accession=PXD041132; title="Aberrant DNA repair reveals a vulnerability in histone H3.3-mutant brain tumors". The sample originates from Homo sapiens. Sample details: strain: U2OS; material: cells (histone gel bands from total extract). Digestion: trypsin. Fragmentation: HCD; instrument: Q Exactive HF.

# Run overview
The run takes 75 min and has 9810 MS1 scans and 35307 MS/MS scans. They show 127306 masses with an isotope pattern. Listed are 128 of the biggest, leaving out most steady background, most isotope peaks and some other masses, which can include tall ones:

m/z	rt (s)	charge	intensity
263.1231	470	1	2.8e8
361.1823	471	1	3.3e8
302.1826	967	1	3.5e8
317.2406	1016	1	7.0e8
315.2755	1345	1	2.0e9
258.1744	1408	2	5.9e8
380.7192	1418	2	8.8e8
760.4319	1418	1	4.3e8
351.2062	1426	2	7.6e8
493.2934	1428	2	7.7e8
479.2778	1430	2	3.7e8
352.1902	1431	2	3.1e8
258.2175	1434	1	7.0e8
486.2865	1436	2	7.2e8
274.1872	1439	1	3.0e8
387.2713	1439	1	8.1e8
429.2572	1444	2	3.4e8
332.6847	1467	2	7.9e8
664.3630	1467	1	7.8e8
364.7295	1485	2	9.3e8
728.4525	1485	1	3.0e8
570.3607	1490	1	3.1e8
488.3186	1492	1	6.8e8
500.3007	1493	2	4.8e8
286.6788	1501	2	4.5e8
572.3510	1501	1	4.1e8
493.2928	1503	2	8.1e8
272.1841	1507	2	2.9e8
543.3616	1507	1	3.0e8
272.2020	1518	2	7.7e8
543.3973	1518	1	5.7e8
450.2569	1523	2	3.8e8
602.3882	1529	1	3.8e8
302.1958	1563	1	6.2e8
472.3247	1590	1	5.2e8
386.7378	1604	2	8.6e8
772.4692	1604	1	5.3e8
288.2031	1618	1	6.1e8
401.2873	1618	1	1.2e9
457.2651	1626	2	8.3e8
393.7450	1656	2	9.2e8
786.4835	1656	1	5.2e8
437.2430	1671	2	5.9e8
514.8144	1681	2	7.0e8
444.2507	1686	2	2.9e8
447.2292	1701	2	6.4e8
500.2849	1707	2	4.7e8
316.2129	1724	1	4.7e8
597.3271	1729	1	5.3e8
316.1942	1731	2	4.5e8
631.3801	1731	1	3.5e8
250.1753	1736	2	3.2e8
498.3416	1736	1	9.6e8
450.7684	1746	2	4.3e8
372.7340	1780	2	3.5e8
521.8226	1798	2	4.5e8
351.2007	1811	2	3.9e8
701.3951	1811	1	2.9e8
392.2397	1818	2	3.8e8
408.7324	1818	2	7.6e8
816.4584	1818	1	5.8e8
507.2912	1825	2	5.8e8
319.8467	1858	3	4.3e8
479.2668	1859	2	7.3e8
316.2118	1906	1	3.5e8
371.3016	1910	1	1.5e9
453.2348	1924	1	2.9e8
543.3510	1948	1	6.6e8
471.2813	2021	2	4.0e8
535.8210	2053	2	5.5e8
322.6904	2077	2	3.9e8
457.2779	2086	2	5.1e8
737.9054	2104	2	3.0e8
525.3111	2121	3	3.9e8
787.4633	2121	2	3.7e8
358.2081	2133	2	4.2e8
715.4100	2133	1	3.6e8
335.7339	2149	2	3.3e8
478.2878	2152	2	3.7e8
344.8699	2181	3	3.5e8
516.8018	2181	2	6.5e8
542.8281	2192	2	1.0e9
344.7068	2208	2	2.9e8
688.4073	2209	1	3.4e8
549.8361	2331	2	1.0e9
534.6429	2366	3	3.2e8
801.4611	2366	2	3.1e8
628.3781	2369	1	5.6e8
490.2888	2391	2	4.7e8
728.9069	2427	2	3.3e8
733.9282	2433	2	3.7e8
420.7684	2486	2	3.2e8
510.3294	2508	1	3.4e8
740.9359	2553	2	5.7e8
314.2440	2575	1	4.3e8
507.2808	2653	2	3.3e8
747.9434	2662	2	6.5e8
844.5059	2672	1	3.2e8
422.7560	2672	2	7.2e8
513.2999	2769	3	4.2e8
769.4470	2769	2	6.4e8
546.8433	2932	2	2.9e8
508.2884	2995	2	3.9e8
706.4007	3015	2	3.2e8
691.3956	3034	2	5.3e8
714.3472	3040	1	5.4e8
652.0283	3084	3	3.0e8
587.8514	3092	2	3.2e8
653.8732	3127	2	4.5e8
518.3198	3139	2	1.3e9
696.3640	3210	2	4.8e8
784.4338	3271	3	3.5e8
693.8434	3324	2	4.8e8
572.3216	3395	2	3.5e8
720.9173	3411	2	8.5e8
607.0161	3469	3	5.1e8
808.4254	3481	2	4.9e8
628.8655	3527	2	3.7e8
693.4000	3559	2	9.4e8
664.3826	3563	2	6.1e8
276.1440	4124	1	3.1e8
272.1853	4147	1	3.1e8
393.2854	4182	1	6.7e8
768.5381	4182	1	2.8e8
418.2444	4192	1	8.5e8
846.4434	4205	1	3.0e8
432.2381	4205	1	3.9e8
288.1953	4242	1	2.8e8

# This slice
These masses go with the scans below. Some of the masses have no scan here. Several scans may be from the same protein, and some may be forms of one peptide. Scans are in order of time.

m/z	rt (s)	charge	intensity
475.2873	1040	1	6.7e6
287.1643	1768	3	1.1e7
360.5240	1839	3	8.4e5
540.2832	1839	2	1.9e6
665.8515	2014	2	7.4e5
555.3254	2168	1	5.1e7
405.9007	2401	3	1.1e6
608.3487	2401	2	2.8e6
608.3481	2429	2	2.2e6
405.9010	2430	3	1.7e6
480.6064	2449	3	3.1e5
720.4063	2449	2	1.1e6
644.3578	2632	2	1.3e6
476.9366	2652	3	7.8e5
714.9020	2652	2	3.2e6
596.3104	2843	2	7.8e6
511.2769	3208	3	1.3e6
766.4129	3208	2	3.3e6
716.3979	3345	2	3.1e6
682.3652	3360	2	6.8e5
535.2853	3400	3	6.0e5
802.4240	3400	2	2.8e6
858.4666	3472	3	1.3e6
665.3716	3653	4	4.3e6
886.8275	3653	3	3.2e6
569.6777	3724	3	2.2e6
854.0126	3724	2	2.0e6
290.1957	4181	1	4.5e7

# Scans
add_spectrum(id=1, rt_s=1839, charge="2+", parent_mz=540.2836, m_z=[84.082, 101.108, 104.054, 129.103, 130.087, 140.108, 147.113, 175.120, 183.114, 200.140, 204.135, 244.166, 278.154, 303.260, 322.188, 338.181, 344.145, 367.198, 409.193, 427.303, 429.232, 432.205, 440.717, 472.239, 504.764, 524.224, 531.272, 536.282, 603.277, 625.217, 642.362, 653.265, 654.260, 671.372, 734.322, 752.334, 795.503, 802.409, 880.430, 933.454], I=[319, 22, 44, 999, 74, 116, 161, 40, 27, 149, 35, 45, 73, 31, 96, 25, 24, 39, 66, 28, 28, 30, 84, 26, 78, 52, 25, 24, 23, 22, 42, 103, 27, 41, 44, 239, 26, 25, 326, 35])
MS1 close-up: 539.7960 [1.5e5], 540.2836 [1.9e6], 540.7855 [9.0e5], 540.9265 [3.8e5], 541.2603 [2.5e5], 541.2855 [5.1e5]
Explained peaks: 84.082 K-17 immonium | 101.108 K immonium | 104.054 M immonium | 129.103 y1-18 | 130.087 y1-17 | 147.113 y1 | 183.114 b2-17 | 200.140 b2 | 278.154 y2 | 344.145 internal-VED | 409.193 y3 | 427.303 b4 | 432.205 y7-17^2 | 440.717 y7^2 | 472.239 internal-KVED | 504.764 y8^2 | 524.224 y4 | 531.272 p-18^2 | 653.265 y5 | 671.372 b6 | 734.322 y6-18 | 752.334 y6 | 802.409 b7 | 880.430 y7 | 933.454 b8
Match: AKKVEDMMK [firm]
Protein: Elongation factor 2 (EEF2, P13639)

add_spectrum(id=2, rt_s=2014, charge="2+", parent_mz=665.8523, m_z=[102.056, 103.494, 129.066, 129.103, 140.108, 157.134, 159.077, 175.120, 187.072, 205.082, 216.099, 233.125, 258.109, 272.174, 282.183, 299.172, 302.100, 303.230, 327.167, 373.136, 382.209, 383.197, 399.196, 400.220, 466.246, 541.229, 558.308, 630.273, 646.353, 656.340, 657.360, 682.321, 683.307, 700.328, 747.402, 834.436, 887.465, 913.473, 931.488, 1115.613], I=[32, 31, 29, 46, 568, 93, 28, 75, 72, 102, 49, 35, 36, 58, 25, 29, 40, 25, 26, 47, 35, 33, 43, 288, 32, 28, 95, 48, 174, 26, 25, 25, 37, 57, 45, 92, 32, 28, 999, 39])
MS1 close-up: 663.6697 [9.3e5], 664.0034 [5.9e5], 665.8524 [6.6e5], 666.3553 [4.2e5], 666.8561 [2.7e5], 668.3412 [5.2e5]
Explained peaks: 175.120 y1 | 216.099 b2 | 282.183 internal-K[Propionyl]P | 299.172 internal-NK[Propionyl] | 382.209 b3-18 | 383.197 b3-17 | 400.220 b3 | 466.246 y9^2 | 558.308 y10^2 | 646.353 y6 | 747.402 y7 | 834.436 y8 | 913.473 y9-18 | 931.488 y9 | 1115.613 y10
Match: TNK[Propionyl]PSTPTTATR [good]
Protein: Spastin (SPAST, Q9UBP0)

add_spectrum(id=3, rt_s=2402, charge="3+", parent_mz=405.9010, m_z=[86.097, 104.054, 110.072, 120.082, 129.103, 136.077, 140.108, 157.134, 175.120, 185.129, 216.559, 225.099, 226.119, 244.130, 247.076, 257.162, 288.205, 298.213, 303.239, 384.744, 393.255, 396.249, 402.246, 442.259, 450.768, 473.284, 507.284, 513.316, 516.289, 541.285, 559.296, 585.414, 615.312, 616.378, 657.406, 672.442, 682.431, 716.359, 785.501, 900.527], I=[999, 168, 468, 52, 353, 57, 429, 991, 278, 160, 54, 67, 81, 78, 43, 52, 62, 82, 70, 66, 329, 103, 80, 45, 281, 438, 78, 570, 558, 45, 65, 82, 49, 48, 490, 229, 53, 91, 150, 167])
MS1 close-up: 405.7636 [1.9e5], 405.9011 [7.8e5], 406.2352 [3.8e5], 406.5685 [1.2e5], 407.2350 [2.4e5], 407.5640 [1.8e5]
Explained peaks: 86.097 L/I immonium | 104.054 M immonium | 157.134 a2 | 175.120 y1 | 185.129 b2 | 244.130 internal-DK | 247.076 internal-MD | 288.205 y2 | 384.744 y6-17^2 | 393.255 y6^2 | 402.246 y3 | 442.259 y7-17^2 | 450.768 y7^2 | 473.284 y4 | 507.284 y8-18^2 | 516.289 y8^2 | 541.285 b5-18 | 559.296 b5 | 657.406 y5 | 785.501 y6 | 900.527 y7
Match: AIMDKK[Propionyl]ANIR [good]
Protein: Elongation factor 2 (EEF2, P13639)

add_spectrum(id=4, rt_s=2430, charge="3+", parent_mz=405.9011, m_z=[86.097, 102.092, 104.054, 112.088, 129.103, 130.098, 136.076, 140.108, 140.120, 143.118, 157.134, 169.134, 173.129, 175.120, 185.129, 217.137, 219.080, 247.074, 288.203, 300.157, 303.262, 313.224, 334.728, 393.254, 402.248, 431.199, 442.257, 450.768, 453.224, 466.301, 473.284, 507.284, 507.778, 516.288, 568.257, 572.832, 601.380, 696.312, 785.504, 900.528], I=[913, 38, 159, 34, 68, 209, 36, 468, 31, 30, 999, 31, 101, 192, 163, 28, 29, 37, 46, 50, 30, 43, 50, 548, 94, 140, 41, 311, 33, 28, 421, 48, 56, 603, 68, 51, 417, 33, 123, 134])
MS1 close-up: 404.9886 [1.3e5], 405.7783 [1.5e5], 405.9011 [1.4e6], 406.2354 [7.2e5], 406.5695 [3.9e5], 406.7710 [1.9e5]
The same precursor as scan 3 and at about the same time. A modification may sit on another residue here, which would move the fragments between the two sites. The peaks in common include that scan's y2, y3, y4, y6, y6^2, y7, y7^2 and y8^2.
Explained peaks: 86.097 L/I immonium | 104.054 M immonium | 112.088 R-17 immonium | 157.134 a2 | 175.120 y1 | 185.129 b2 | 219.080 internal-MD-28 | 247.074 internal-MD | 288.203 y2 | 300.157 internal-DK[Propionyl] | 313.224 internal-K[Propionyl]K | 393.254 y6^2 | 402.248 y3 | 431.199 b4 | 442.257 y7-17^2 | 450.768 y7^2 | 473.284 y4 | 507.284 y8-18^2 | 507.778 y8-17^2 | 516.288 y8^2 | 572.832 y9^2 | 601.380 y5 | 785.504 y6 | 900.528 y7
Match: AIMDK[Propionyl]KANIR [good]
Protein: Elongation factor 2 (EEF2, P13639)

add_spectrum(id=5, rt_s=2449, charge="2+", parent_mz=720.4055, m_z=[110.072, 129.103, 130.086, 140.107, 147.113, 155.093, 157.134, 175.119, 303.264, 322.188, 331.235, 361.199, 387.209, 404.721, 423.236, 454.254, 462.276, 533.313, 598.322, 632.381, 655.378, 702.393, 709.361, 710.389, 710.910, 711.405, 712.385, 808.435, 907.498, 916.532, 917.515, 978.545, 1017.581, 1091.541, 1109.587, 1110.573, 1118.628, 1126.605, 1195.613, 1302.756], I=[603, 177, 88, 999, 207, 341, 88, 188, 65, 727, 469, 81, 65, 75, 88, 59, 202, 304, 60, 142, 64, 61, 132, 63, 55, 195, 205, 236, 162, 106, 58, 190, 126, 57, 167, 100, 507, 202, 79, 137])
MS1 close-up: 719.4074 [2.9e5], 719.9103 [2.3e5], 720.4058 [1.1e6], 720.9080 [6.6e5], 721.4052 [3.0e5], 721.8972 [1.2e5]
Explained peaks: 110.072 H immonium | 129.103 y1-18 | 130.086 y1-17 | 147.113 y1 | 322.188 b2 | 331.235 y2 | 387.209 internal-AMK[Propionyl] | 404.721 b7^2 | 423.236 b3 | 454.254 b8^2 | 462.276 y3 | 533.313 y4 | 632.381 y5 | 709.361 b6 | 711.405 p-18^2 | 808.435 b7 | 907.498 b8 | 916.532 y8 | 978.545 b9 | 1017.581 y9 | 1109.587 b10 | 1118.628 y10 | 1302.756 y11
Match: HK[Propionyl]TTGQVVAMK[Propionyl]K [good]
Protein: Cyclin-dependent kinase 1 (CDK1, P06493)

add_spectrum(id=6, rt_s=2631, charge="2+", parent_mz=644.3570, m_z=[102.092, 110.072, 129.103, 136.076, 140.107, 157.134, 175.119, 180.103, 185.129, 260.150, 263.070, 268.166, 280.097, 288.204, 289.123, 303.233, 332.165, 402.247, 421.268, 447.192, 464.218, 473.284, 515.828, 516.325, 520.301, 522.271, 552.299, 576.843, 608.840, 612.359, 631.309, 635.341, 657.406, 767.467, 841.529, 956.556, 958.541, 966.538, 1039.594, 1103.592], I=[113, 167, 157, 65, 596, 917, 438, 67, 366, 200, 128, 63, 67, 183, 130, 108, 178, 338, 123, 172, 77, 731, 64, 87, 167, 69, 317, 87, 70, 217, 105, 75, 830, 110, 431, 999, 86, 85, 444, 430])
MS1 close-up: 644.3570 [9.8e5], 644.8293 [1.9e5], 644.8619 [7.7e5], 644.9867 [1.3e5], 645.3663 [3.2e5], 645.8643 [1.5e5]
Against scan 4, this peptide measures about 72.02 Da heavier. The peaks in common include that scan's b2, y1, y2, y3 and y4. Moved by the same mass, divided by the ion's charge: scan 4's y8^2 to 552.299, y9^2 to 608.840.
Explained peaks: 157.134 a2 | 175.119 y1 | 185.129 b2 | 263.070 internal-M[Oxidation]D | 268.166 b3-64 | 288.204 y2 | 332.165 b3 | 402.247 y3 | 421.268 y6^2 | 447.192 b4 | 473.284 y4 | 520.301 y8-64^2 | 552.299 y8^2 | 576.843 y9-64^2 | 608.840 y9^2 | 612.359 p-64^2 | 631.309 b5 | 657.406 y5 | 841.529 y6 | 956.556 y7 | 1039.594 y8-64 | 1103.592 y8
Match: AIM[Oxidation]DK[Propionyl]K[Propionyl]ANIR [good]
Protein: Elongation factor 2 (EEF2, P13639)

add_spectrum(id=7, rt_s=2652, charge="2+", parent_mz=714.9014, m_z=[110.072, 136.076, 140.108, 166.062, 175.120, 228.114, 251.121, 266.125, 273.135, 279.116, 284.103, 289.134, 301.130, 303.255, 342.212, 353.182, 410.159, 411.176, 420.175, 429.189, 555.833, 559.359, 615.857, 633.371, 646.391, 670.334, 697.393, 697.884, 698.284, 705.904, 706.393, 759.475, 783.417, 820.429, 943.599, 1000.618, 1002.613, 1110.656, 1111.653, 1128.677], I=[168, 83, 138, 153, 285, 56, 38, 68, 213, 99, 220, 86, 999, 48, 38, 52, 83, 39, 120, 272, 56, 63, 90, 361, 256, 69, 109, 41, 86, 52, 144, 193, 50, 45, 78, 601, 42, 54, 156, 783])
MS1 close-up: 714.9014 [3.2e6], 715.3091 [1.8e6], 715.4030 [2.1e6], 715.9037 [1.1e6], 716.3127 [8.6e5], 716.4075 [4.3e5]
Explained peaks: 110.072 H immonium | 136.076 Y immonium | 175.120 y1 | 266.125 internal-HQ | 273.135 a2 | 301.130 b2 | 342.212 y2-17 | 411.176 b3-18 | 429.189 b3 | 555.833 y9-18^2 | 559.359 y4 | 633.371 y10^2 | 646.391 y5 | 670.334 b5 | 705.904 p-18^2 | 706.393 p-17^2 | 759.475 y6 | 783.417 b6 | 943.599 y7 | 1000.618 y8 | 1111.653 y9-17 | 1128.677 y9
Match: YHQGK[Propionyl]ISSLK[Propionyl]R [good]
Protein: Mevalonate kinase (MVK, Q03426)

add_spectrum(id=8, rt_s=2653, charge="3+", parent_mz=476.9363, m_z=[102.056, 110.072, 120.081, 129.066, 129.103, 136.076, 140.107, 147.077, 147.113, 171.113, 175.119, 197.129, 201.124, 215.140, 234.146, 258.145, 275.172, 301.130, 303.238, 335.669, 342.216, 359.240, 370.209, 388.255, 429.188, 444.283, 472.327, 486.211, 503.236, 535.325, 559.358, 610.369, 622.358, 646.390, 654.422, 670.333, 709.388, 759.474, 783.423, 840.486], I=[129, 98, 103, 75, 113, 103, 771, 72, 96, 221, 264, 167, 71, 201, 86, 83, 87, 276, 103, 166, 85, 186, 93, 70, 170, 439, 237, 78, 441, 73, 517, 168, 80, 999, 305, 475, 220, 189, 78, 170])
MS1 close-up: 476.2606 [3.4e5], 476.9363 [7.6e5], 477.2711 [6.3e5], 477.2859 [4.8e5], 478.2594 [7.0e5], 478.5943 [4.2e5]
The same neutral mass as scan 7, in a different charge state and at about the same time. The peaks in common include scan 7's b2, b3, b5, b6, y1, y4, y5 and y6.
Explained peaks: 110.072 H immonium | 136.076 Y immonium | 175.119 y1 | 201.124 internal-IS | 301.130 b2 | 335.669 b5^2 | 342.216 y2-17 | 359.240 y2 | 370.209 internal-QGK[Propionyl] | 429.188 b3 | 472.327 y3 | 486.211 b4 | 559.358 y4 | 646.390 y5 | 670.333 b5 | 759.474 y6 | 783.423 b6
Match: YHQGK[Propionyl]ISSLK[Propionyl]R [good]
Protein: Mevalonate kinase (MVK, Q03426)

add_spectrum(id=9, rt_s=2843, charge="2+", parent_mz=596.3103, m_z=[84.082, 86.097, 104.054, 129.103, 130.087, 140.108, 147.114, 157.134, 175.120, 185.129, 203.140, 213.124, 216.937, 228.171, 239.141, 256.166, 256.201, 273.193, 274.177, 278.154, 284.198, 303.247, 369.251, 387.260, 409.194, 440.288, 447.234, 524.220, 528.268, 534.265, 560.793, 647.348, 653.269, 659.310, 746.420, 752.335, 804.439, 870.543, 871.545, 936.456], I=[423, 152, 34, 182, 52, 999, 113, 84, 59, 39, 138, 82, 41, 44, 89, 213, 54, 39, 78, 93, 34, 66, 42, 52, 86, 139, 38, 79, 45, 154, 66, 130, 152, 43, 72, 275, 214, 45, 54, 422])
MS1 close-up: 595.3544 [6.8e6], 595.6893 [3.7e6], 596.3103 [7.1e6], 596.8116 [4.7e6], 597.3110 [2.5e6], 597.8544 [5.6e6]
Against scan 1, this peptide measures about 112.05 Da heavier. Recurring here: scan 1's y1, y2, y3, y4, y5 and y6. Moved by the same mass, divided by the ion's charge: scan 1's y8^2 to 560.793.
Explained peaks: 84.082 K-17 immonium | 104.054 M immonium | 129.103 y1-18 | 130.087 y1-17 | 147.114 y1 | 228.171 a2 | 239.141 b2-17 | 256.166 b2 | 278.154 y2 | 409.194 y3 | 440.288 b3 | 524.220 y4 | 528.268 internal-K[Propionyl]VED | 560.793 y8^2 | 653.269 y5 | 752.335 y6 | 936.456 y7
Match: AK[Propionyl]K[Propionyl]VEDMMK [good]
Protein: Elongation factor 2 (EEF2, P13639)

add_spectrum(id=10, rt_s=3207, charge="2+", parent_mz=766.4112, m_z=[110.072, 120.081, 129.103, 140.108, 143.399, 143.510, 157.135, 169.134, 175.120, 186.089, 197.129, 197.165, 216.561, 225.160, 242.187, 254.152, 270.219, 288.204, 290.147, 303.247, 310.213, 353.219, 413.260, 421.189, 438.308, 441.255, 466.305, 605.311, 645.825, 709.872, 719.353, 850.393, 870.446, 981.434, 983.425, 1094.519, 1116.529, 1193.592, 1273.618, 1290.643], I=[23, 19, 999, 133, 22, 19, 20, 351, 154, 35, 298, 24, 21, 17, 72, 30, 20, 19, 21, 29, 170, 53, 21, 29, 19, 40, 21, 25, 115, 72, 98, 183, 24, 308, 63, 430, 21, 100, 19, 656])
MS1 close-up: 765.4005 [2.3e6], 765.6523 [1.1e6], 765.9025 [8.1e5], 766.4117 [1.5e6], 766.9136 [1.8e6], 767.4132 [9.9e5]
Explained peaks: 169.134 internal-PV-28 | 175.120 y1 | 197.129 internal-PV | 225.160 b2-17 | 242.187 b2 | 290.147 y2 | 310.213 internal-PVL | 421.189 y3 | 438.308 b4 | 441.255 internal-PVLM | 605.311 y4 | 645.825 y10^2 | 709.872 y11^2 | 719.353 y5 | 850.393 y6 | 981.434 y7 | 1094.519 y8 | 1193.592 y9 | 1273.618 y10-17 | 1290.643 y10
Match: IKPVLMMNK[Propionyl]MDR [good]
Protein: Elongation factor 2 (EEF2, P13639)

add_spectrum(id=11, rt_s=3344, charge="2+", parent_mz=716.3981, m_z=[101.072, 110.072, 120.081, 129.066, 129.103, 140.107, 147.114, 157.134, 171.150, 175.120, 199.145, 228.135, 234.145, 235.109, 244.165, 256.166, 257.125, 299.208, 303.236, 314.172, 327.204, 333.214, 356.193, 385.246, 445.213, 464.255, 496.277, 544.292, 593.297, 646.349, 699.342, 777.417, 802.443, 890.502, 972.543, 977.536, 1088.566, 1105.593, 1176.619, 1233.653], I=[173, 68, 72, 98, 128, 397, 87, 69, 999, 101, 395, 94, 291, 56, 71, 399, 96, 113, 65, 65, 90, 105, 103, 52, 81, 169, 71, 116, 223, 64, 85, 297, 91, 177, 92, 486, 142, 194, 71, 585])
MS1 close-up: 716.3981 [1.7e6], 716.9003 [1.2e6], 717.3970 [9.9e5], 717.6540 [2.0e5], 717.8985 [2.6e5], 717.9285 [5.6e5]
Explained peaks: 101.072 Q immonium | 129.066 internal-GA | 129.103 y1-18 | 147.114 y1 | 171.150 a2 | 199.145 b2 | 228.135 internal-VGA | 234.145 y2 | 256.166 b3 | 257.125 internal-GAQ | 299.208 a4 | 314.172 internal-K[Propionyl]E | 327.204 b4 | 333.214 y3 | 356.193 internal-VGAQ | 385.246 internal-SLK[Propionyl] | 445.213 internal-K[Propionyl]EM | 464.255 y4 | 544.292 y9-18^2 | 593.297 y5 | 777.417 y6 | 890.502 y7 | 977.536 y8 | 1088.566 y9-17 | 1105.593 y9 | 1233.653 y11
Match: VVGAQSLK[Propionyl]EMVSK [good]
Protein: 6-phosphogluconate dehydrogenase, decarboxylating (PGD, P52209)

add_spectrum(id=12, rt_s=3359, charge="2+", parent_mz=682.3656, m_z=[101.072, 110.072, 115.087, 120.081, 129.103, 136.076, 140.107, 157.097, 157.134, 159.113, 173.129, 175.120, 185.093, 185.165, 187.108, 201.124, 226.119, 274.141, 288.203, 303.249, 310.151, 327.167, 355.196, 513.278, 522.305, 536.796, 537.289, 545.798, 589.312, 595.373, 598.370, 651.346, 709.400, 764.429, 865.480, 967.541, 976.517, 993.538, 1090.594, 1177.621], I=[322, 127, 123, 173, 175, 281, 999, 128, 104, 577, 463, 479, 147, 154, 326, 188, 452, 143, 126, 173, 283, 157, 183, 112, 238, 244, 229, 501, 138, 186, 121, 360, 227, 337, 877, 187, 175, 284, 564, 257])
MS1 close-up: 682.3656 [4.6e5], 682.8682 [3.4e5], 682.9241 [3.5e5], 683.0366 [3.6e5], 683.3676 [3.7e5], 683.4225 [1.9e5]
Explained peaks: 101.072 Q immonium | 136.076 Y immonium | 157.097 internal-SP-28 | 159.113 a2 | 175.120 y1 | 185.093 internal-SP | 187.108 b2 | 226.119 internal-PQ | 274.141 b3 | 288.203 y2 | 327.167 internal-PQT | 522.305 y4 | 536.796 y9-18^2 | 537.289 y9-17^2 | 545.798 y9^2 | 589.312 y10^2 | 651.346 y5 | 764.429 y6 | 865.480 y7 | 976.517 y8-17 | 993.538 y8 | 1090.594 y9 | 1177.621 y10
Match: SVSPQTLEAYIR [firm]
Protein: Spastin (SPAST, Q9UBP0)

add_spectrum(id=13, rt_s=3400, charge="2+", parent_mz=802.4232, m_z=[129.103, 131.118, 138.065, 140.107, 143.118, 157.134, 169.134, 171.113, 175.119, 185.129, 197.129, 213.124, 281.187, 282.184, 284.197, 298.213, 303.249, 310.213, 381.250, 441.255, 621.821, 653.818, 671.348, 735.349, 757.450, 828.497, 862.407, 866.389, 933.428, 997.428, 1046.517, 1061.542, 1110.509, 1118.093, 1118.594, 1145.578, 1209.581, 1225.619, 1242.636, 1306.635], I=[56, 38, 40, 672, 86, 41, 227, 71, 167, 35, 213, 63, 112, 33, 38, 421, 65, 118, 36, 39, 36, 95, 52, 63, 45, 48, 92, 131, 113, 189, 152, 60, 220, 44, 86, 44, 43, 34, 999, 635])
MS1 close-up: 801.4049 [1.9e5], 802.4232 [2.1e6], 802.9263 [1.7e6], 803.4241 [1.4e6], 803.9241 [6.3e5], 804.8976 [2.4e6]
Explained peaks: 175.119 y1 | 281.187 b2-17 | 298.213 b2 | 310.213 internal-PVL | 381.250 internal-K[Propionyl]PV | 441.255 internal-PVLM | 621.821 y10-64^2 | 653.818 y10^2 | 671.348 y5-64 | 735.349 y5 | 866.389 y6 | 933.428 y7-64 | 997.428 y7 | 1046.517 y8-64 | 1110.509 y8 | 1145.578 y9-64 | 1209.581 y9 | 1242.636 y10-64 | 1306.635 y10
Match: IK[Propionyl]PVLMMNK[Propionyl]M[Oxidation]DR [good]
Protein: Elongation factor 2 (EEF2, P13639)

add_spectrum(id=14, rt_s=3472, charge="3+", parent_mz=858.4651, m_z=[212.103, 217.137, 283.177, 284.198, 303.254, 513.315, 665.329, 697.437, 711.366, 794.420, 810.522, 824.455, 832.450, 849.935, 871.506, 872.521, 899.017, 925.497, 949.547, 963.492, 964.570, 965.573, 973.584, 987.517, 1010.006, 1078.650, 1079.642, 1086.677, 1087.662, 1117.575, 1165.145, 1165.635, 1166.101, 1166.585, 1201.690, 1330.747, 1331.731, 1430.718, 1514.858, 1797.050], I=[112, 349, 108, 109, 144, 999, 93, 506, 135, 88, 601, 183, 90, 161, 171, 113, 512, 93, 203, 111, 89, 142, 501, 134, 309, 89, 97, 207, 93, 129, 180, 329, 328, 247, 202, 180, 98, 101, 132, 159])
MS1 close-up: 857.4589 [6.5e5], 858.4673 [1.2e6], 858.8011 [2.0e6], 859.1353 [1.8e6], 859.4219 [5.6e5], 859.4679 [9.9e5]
Explained peaks: 212.103 internal-PN | 217.137 a2 | 283.177 internal-PGK | 513.315 y4 | 697.437 y5 | 711.366 internal-PGKK[Propionyl]ED | 810.522 y6 | 899.017 y14^2 | 949.547 y15^2 | 973.584 y7 | 1086.677 y8 | 1165.145 y19^2 | 1201.690 y9 | 1330.747 y10 | 1514.858 y11 | 1797.050 y14
Match: IMGPNYTPGKK[Propionyl]EDLYLK[Propionyl]PIQR [fair]; alternatively IMGPNYTPGK[Propionyl]KEDLYLK[Propionyl]PIQR [speculative]
The site of the modification is ambiguous.
Protein: Elongation factor 2 (EEF2, P13639)

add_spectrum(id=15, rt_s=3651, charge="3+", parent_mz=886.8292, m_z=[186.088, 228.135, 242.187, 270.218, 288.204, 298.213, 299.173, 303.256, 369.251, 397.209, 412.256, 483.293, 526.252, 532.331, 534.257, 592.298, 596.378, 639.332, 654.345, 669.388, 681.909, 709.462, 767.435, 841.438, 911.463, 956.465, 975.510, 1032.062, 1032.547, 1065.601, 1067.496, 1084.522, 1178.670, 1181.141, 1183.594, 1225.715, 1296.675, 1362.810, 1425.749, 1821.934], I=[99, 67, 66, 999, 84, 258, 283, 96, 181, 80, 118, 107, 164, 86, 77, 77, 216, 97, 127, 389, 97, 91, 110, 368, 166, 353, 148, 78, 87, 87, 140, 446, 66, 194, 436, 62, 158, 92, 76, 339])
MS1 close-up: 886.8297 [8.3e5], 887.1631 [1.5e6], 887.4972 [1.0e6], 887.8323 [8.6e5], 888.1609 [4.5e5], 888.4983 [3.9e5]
Explained peaks: 186.088 internal-AN | 228.135 internal-NL | 242.187 internal-LK | 270.218 a2 | 288.204 y2 | 298.213 b2 | 299.173 internal-IAN | 369.251 b3 | 397.209 internal-PDK[Propionyl] | 412.256 internal-IANL | 483.293 b4 | 526.252 internal-PDK[Propionyl]E | 532.331 y4 | 534.257 y9-17^2 | 592.298 y10^2 | 596.378 b5 | 669.388 y5 | 681.909 b11^2 | 709.462 b6 | 841.438 y7 | 911.463 y15^2 | 956.465 y8 | 975.510 y16^2 | 1032.062 y17^2 | 1067.496 y9-17 | 1084.522 y9 | 1181.141 y20^2 | 1183.594 y10 | 1296.675 y11 | 1362.810 b11 | 1821.934 y15
Match: K[Propionyl]IANLLKPDK[Propionyl]EIVQDGDHMIIR [good]; alternatively [Propionyl]-KIANLLKPDK[Propionyl]EIVQDGDHMIIR [speculative]
The site of the modification is ambiguous.
Protein: Retinol-binding protein 1 (RBP1, P09455)

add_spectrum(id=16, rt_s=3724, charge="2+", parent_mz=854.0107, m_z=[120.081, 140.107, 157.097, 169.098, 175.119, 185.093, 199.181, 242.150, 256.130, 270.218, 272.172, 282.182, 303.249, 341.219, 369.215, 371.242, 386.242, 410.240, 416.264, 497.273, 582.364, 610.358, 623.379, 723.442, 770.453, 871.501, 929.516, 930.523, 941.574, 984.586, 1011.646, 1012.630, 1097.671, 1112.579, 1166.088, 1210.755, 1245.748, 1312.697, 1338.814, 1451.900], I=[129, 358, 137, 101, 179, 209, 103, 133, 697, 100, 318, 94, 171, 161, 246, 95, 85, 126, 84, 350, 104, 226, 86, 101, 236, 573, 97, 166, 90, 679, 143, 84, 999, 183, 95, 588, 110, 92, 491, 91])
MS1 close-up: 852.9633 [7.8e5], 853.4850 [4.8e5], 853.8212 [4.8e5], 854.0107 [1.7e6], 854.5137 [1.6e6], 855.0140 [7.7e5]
Explained peaks: 157.097 a2 | 169.098 internal-PA | 175.119 y1 | 185.093 b2 | 242.150 internal-LQ | 256.130 b3 | 272.172 y2 | 282.182 internal-PAL | 341.219 a4 | 369.215 b4 | 371.242 y3 | 410.240 internal-PALQ | 497.273 b5 | 582.364 a6 | 610.358 b6 | 723.442 b7 | 770.453 y6 | 871.501 y7 | 984.586 y8 | 1097.671 y9 | 1210.755 y10 | 1338.814 y11 | 1451.900 y12
Match: SPALQILLTNTK[Propionyl]VPR [good]
Protein: Mevalonate kinase (MVK, Q03426)

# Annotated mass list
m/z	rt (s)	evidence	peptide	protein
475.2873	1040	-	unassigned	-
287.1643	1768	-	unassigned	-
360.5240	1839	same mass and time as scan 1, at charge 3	AKKVEDMMK	EEF2
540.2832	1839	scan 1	AKKVEDMMK	EEF2
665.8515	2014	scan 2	TNK[Propionyl]PSTPTTATR	SPAST
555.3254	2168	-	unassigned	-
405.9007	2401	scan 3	AIMDKK[Propionyl]ANIR	EEF2
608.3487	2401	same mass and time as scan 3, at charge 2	AIMDKK[Propionyl]ANIR	EEF2
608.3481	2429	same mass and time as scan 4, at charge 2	AIMDK[Propionyl]KANIR	EEF2
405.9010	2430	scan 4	AIMDK[Propionyl]KANIR	EEF2
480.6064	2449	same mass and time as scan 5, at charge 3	HK[Propionyl]TTGQVVAMK[Propionyl]K	CDK1
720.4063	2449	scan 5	HK[Propionyl]TTGQVVAMK[Propionyl]K	CDK1
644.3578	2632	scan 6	AIM[Oxidation]DK[Propionyl]K[Propionyl]ANIR	EEF2
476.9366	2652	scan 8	YHQGK[Propionyl]ISSLK[Propionyl]R	MVK
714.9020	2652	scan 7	YHQGK[Propionyl]ISSLK[Propionyl]R	MVK
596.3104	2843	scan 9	AK[Propionyl]K[Propionyl]VEDMMK	EEF2
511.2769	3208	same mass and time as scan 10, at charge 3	IKPVLMMNK[Propionyl]MDR	EEF2
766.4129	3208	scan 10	IKPVLMMNK[Propionyl]MDR	EEF2
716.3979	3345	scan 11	VVGAQSLK[Propionyl]EMVSK	PGD
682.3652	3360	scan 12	SVSPQTLEAYIR	SPAST
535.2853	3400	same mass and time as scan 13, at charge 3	IK[Propionyl]PVLMMNK[Propionyl]M[Oxidation]DR	EEF2
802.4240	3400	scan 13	IK[Propionyl]PVLMMNK[Propionyl]M[Oxidation]DR	EEF2
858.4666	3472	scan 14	IMGPNYTPGKK[Propionyl]EDLYLK[Propionyl]PIQR (site uncertain)	EEF2
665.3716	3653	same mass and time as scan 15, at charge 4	K[Propionyl]IANLLKPDK[Propionyl]EIVQDGDHMIIR (site uncertain)	RBP1
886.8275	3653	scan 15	K[Propionyl]IANLLKPDK[Propionyl]EIVQDGDHMIIR (site uncertain)	RBP1
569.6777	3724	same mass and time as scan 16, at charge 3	SPALQILLTNTK[Propionyl]VPR	MVK
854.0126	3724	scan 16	SPALQILLTNTK[Propionyl]VPR	MVK
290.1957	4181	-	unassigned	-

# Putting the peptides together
- Scans 1, 3, 4, 6, 9, 10, 13 and 14: 4 peptides of Elongation factor 2 (EEF2, P13639). These scans cover residues 11-20, 151-162, 250-258 and 429-449 of its 858 residues.
- Scans 2 and 12: 2 peptides of Spastin (SPAST, Q9UBP0). These scans cover residues 298-309 and 595-606 of its 616 residues.
- Scans 7, 8 and 16: 2 peptides of Mevalonate kinase (MVK, Q03426). These scans cover residues 216-241 of its 396 residues.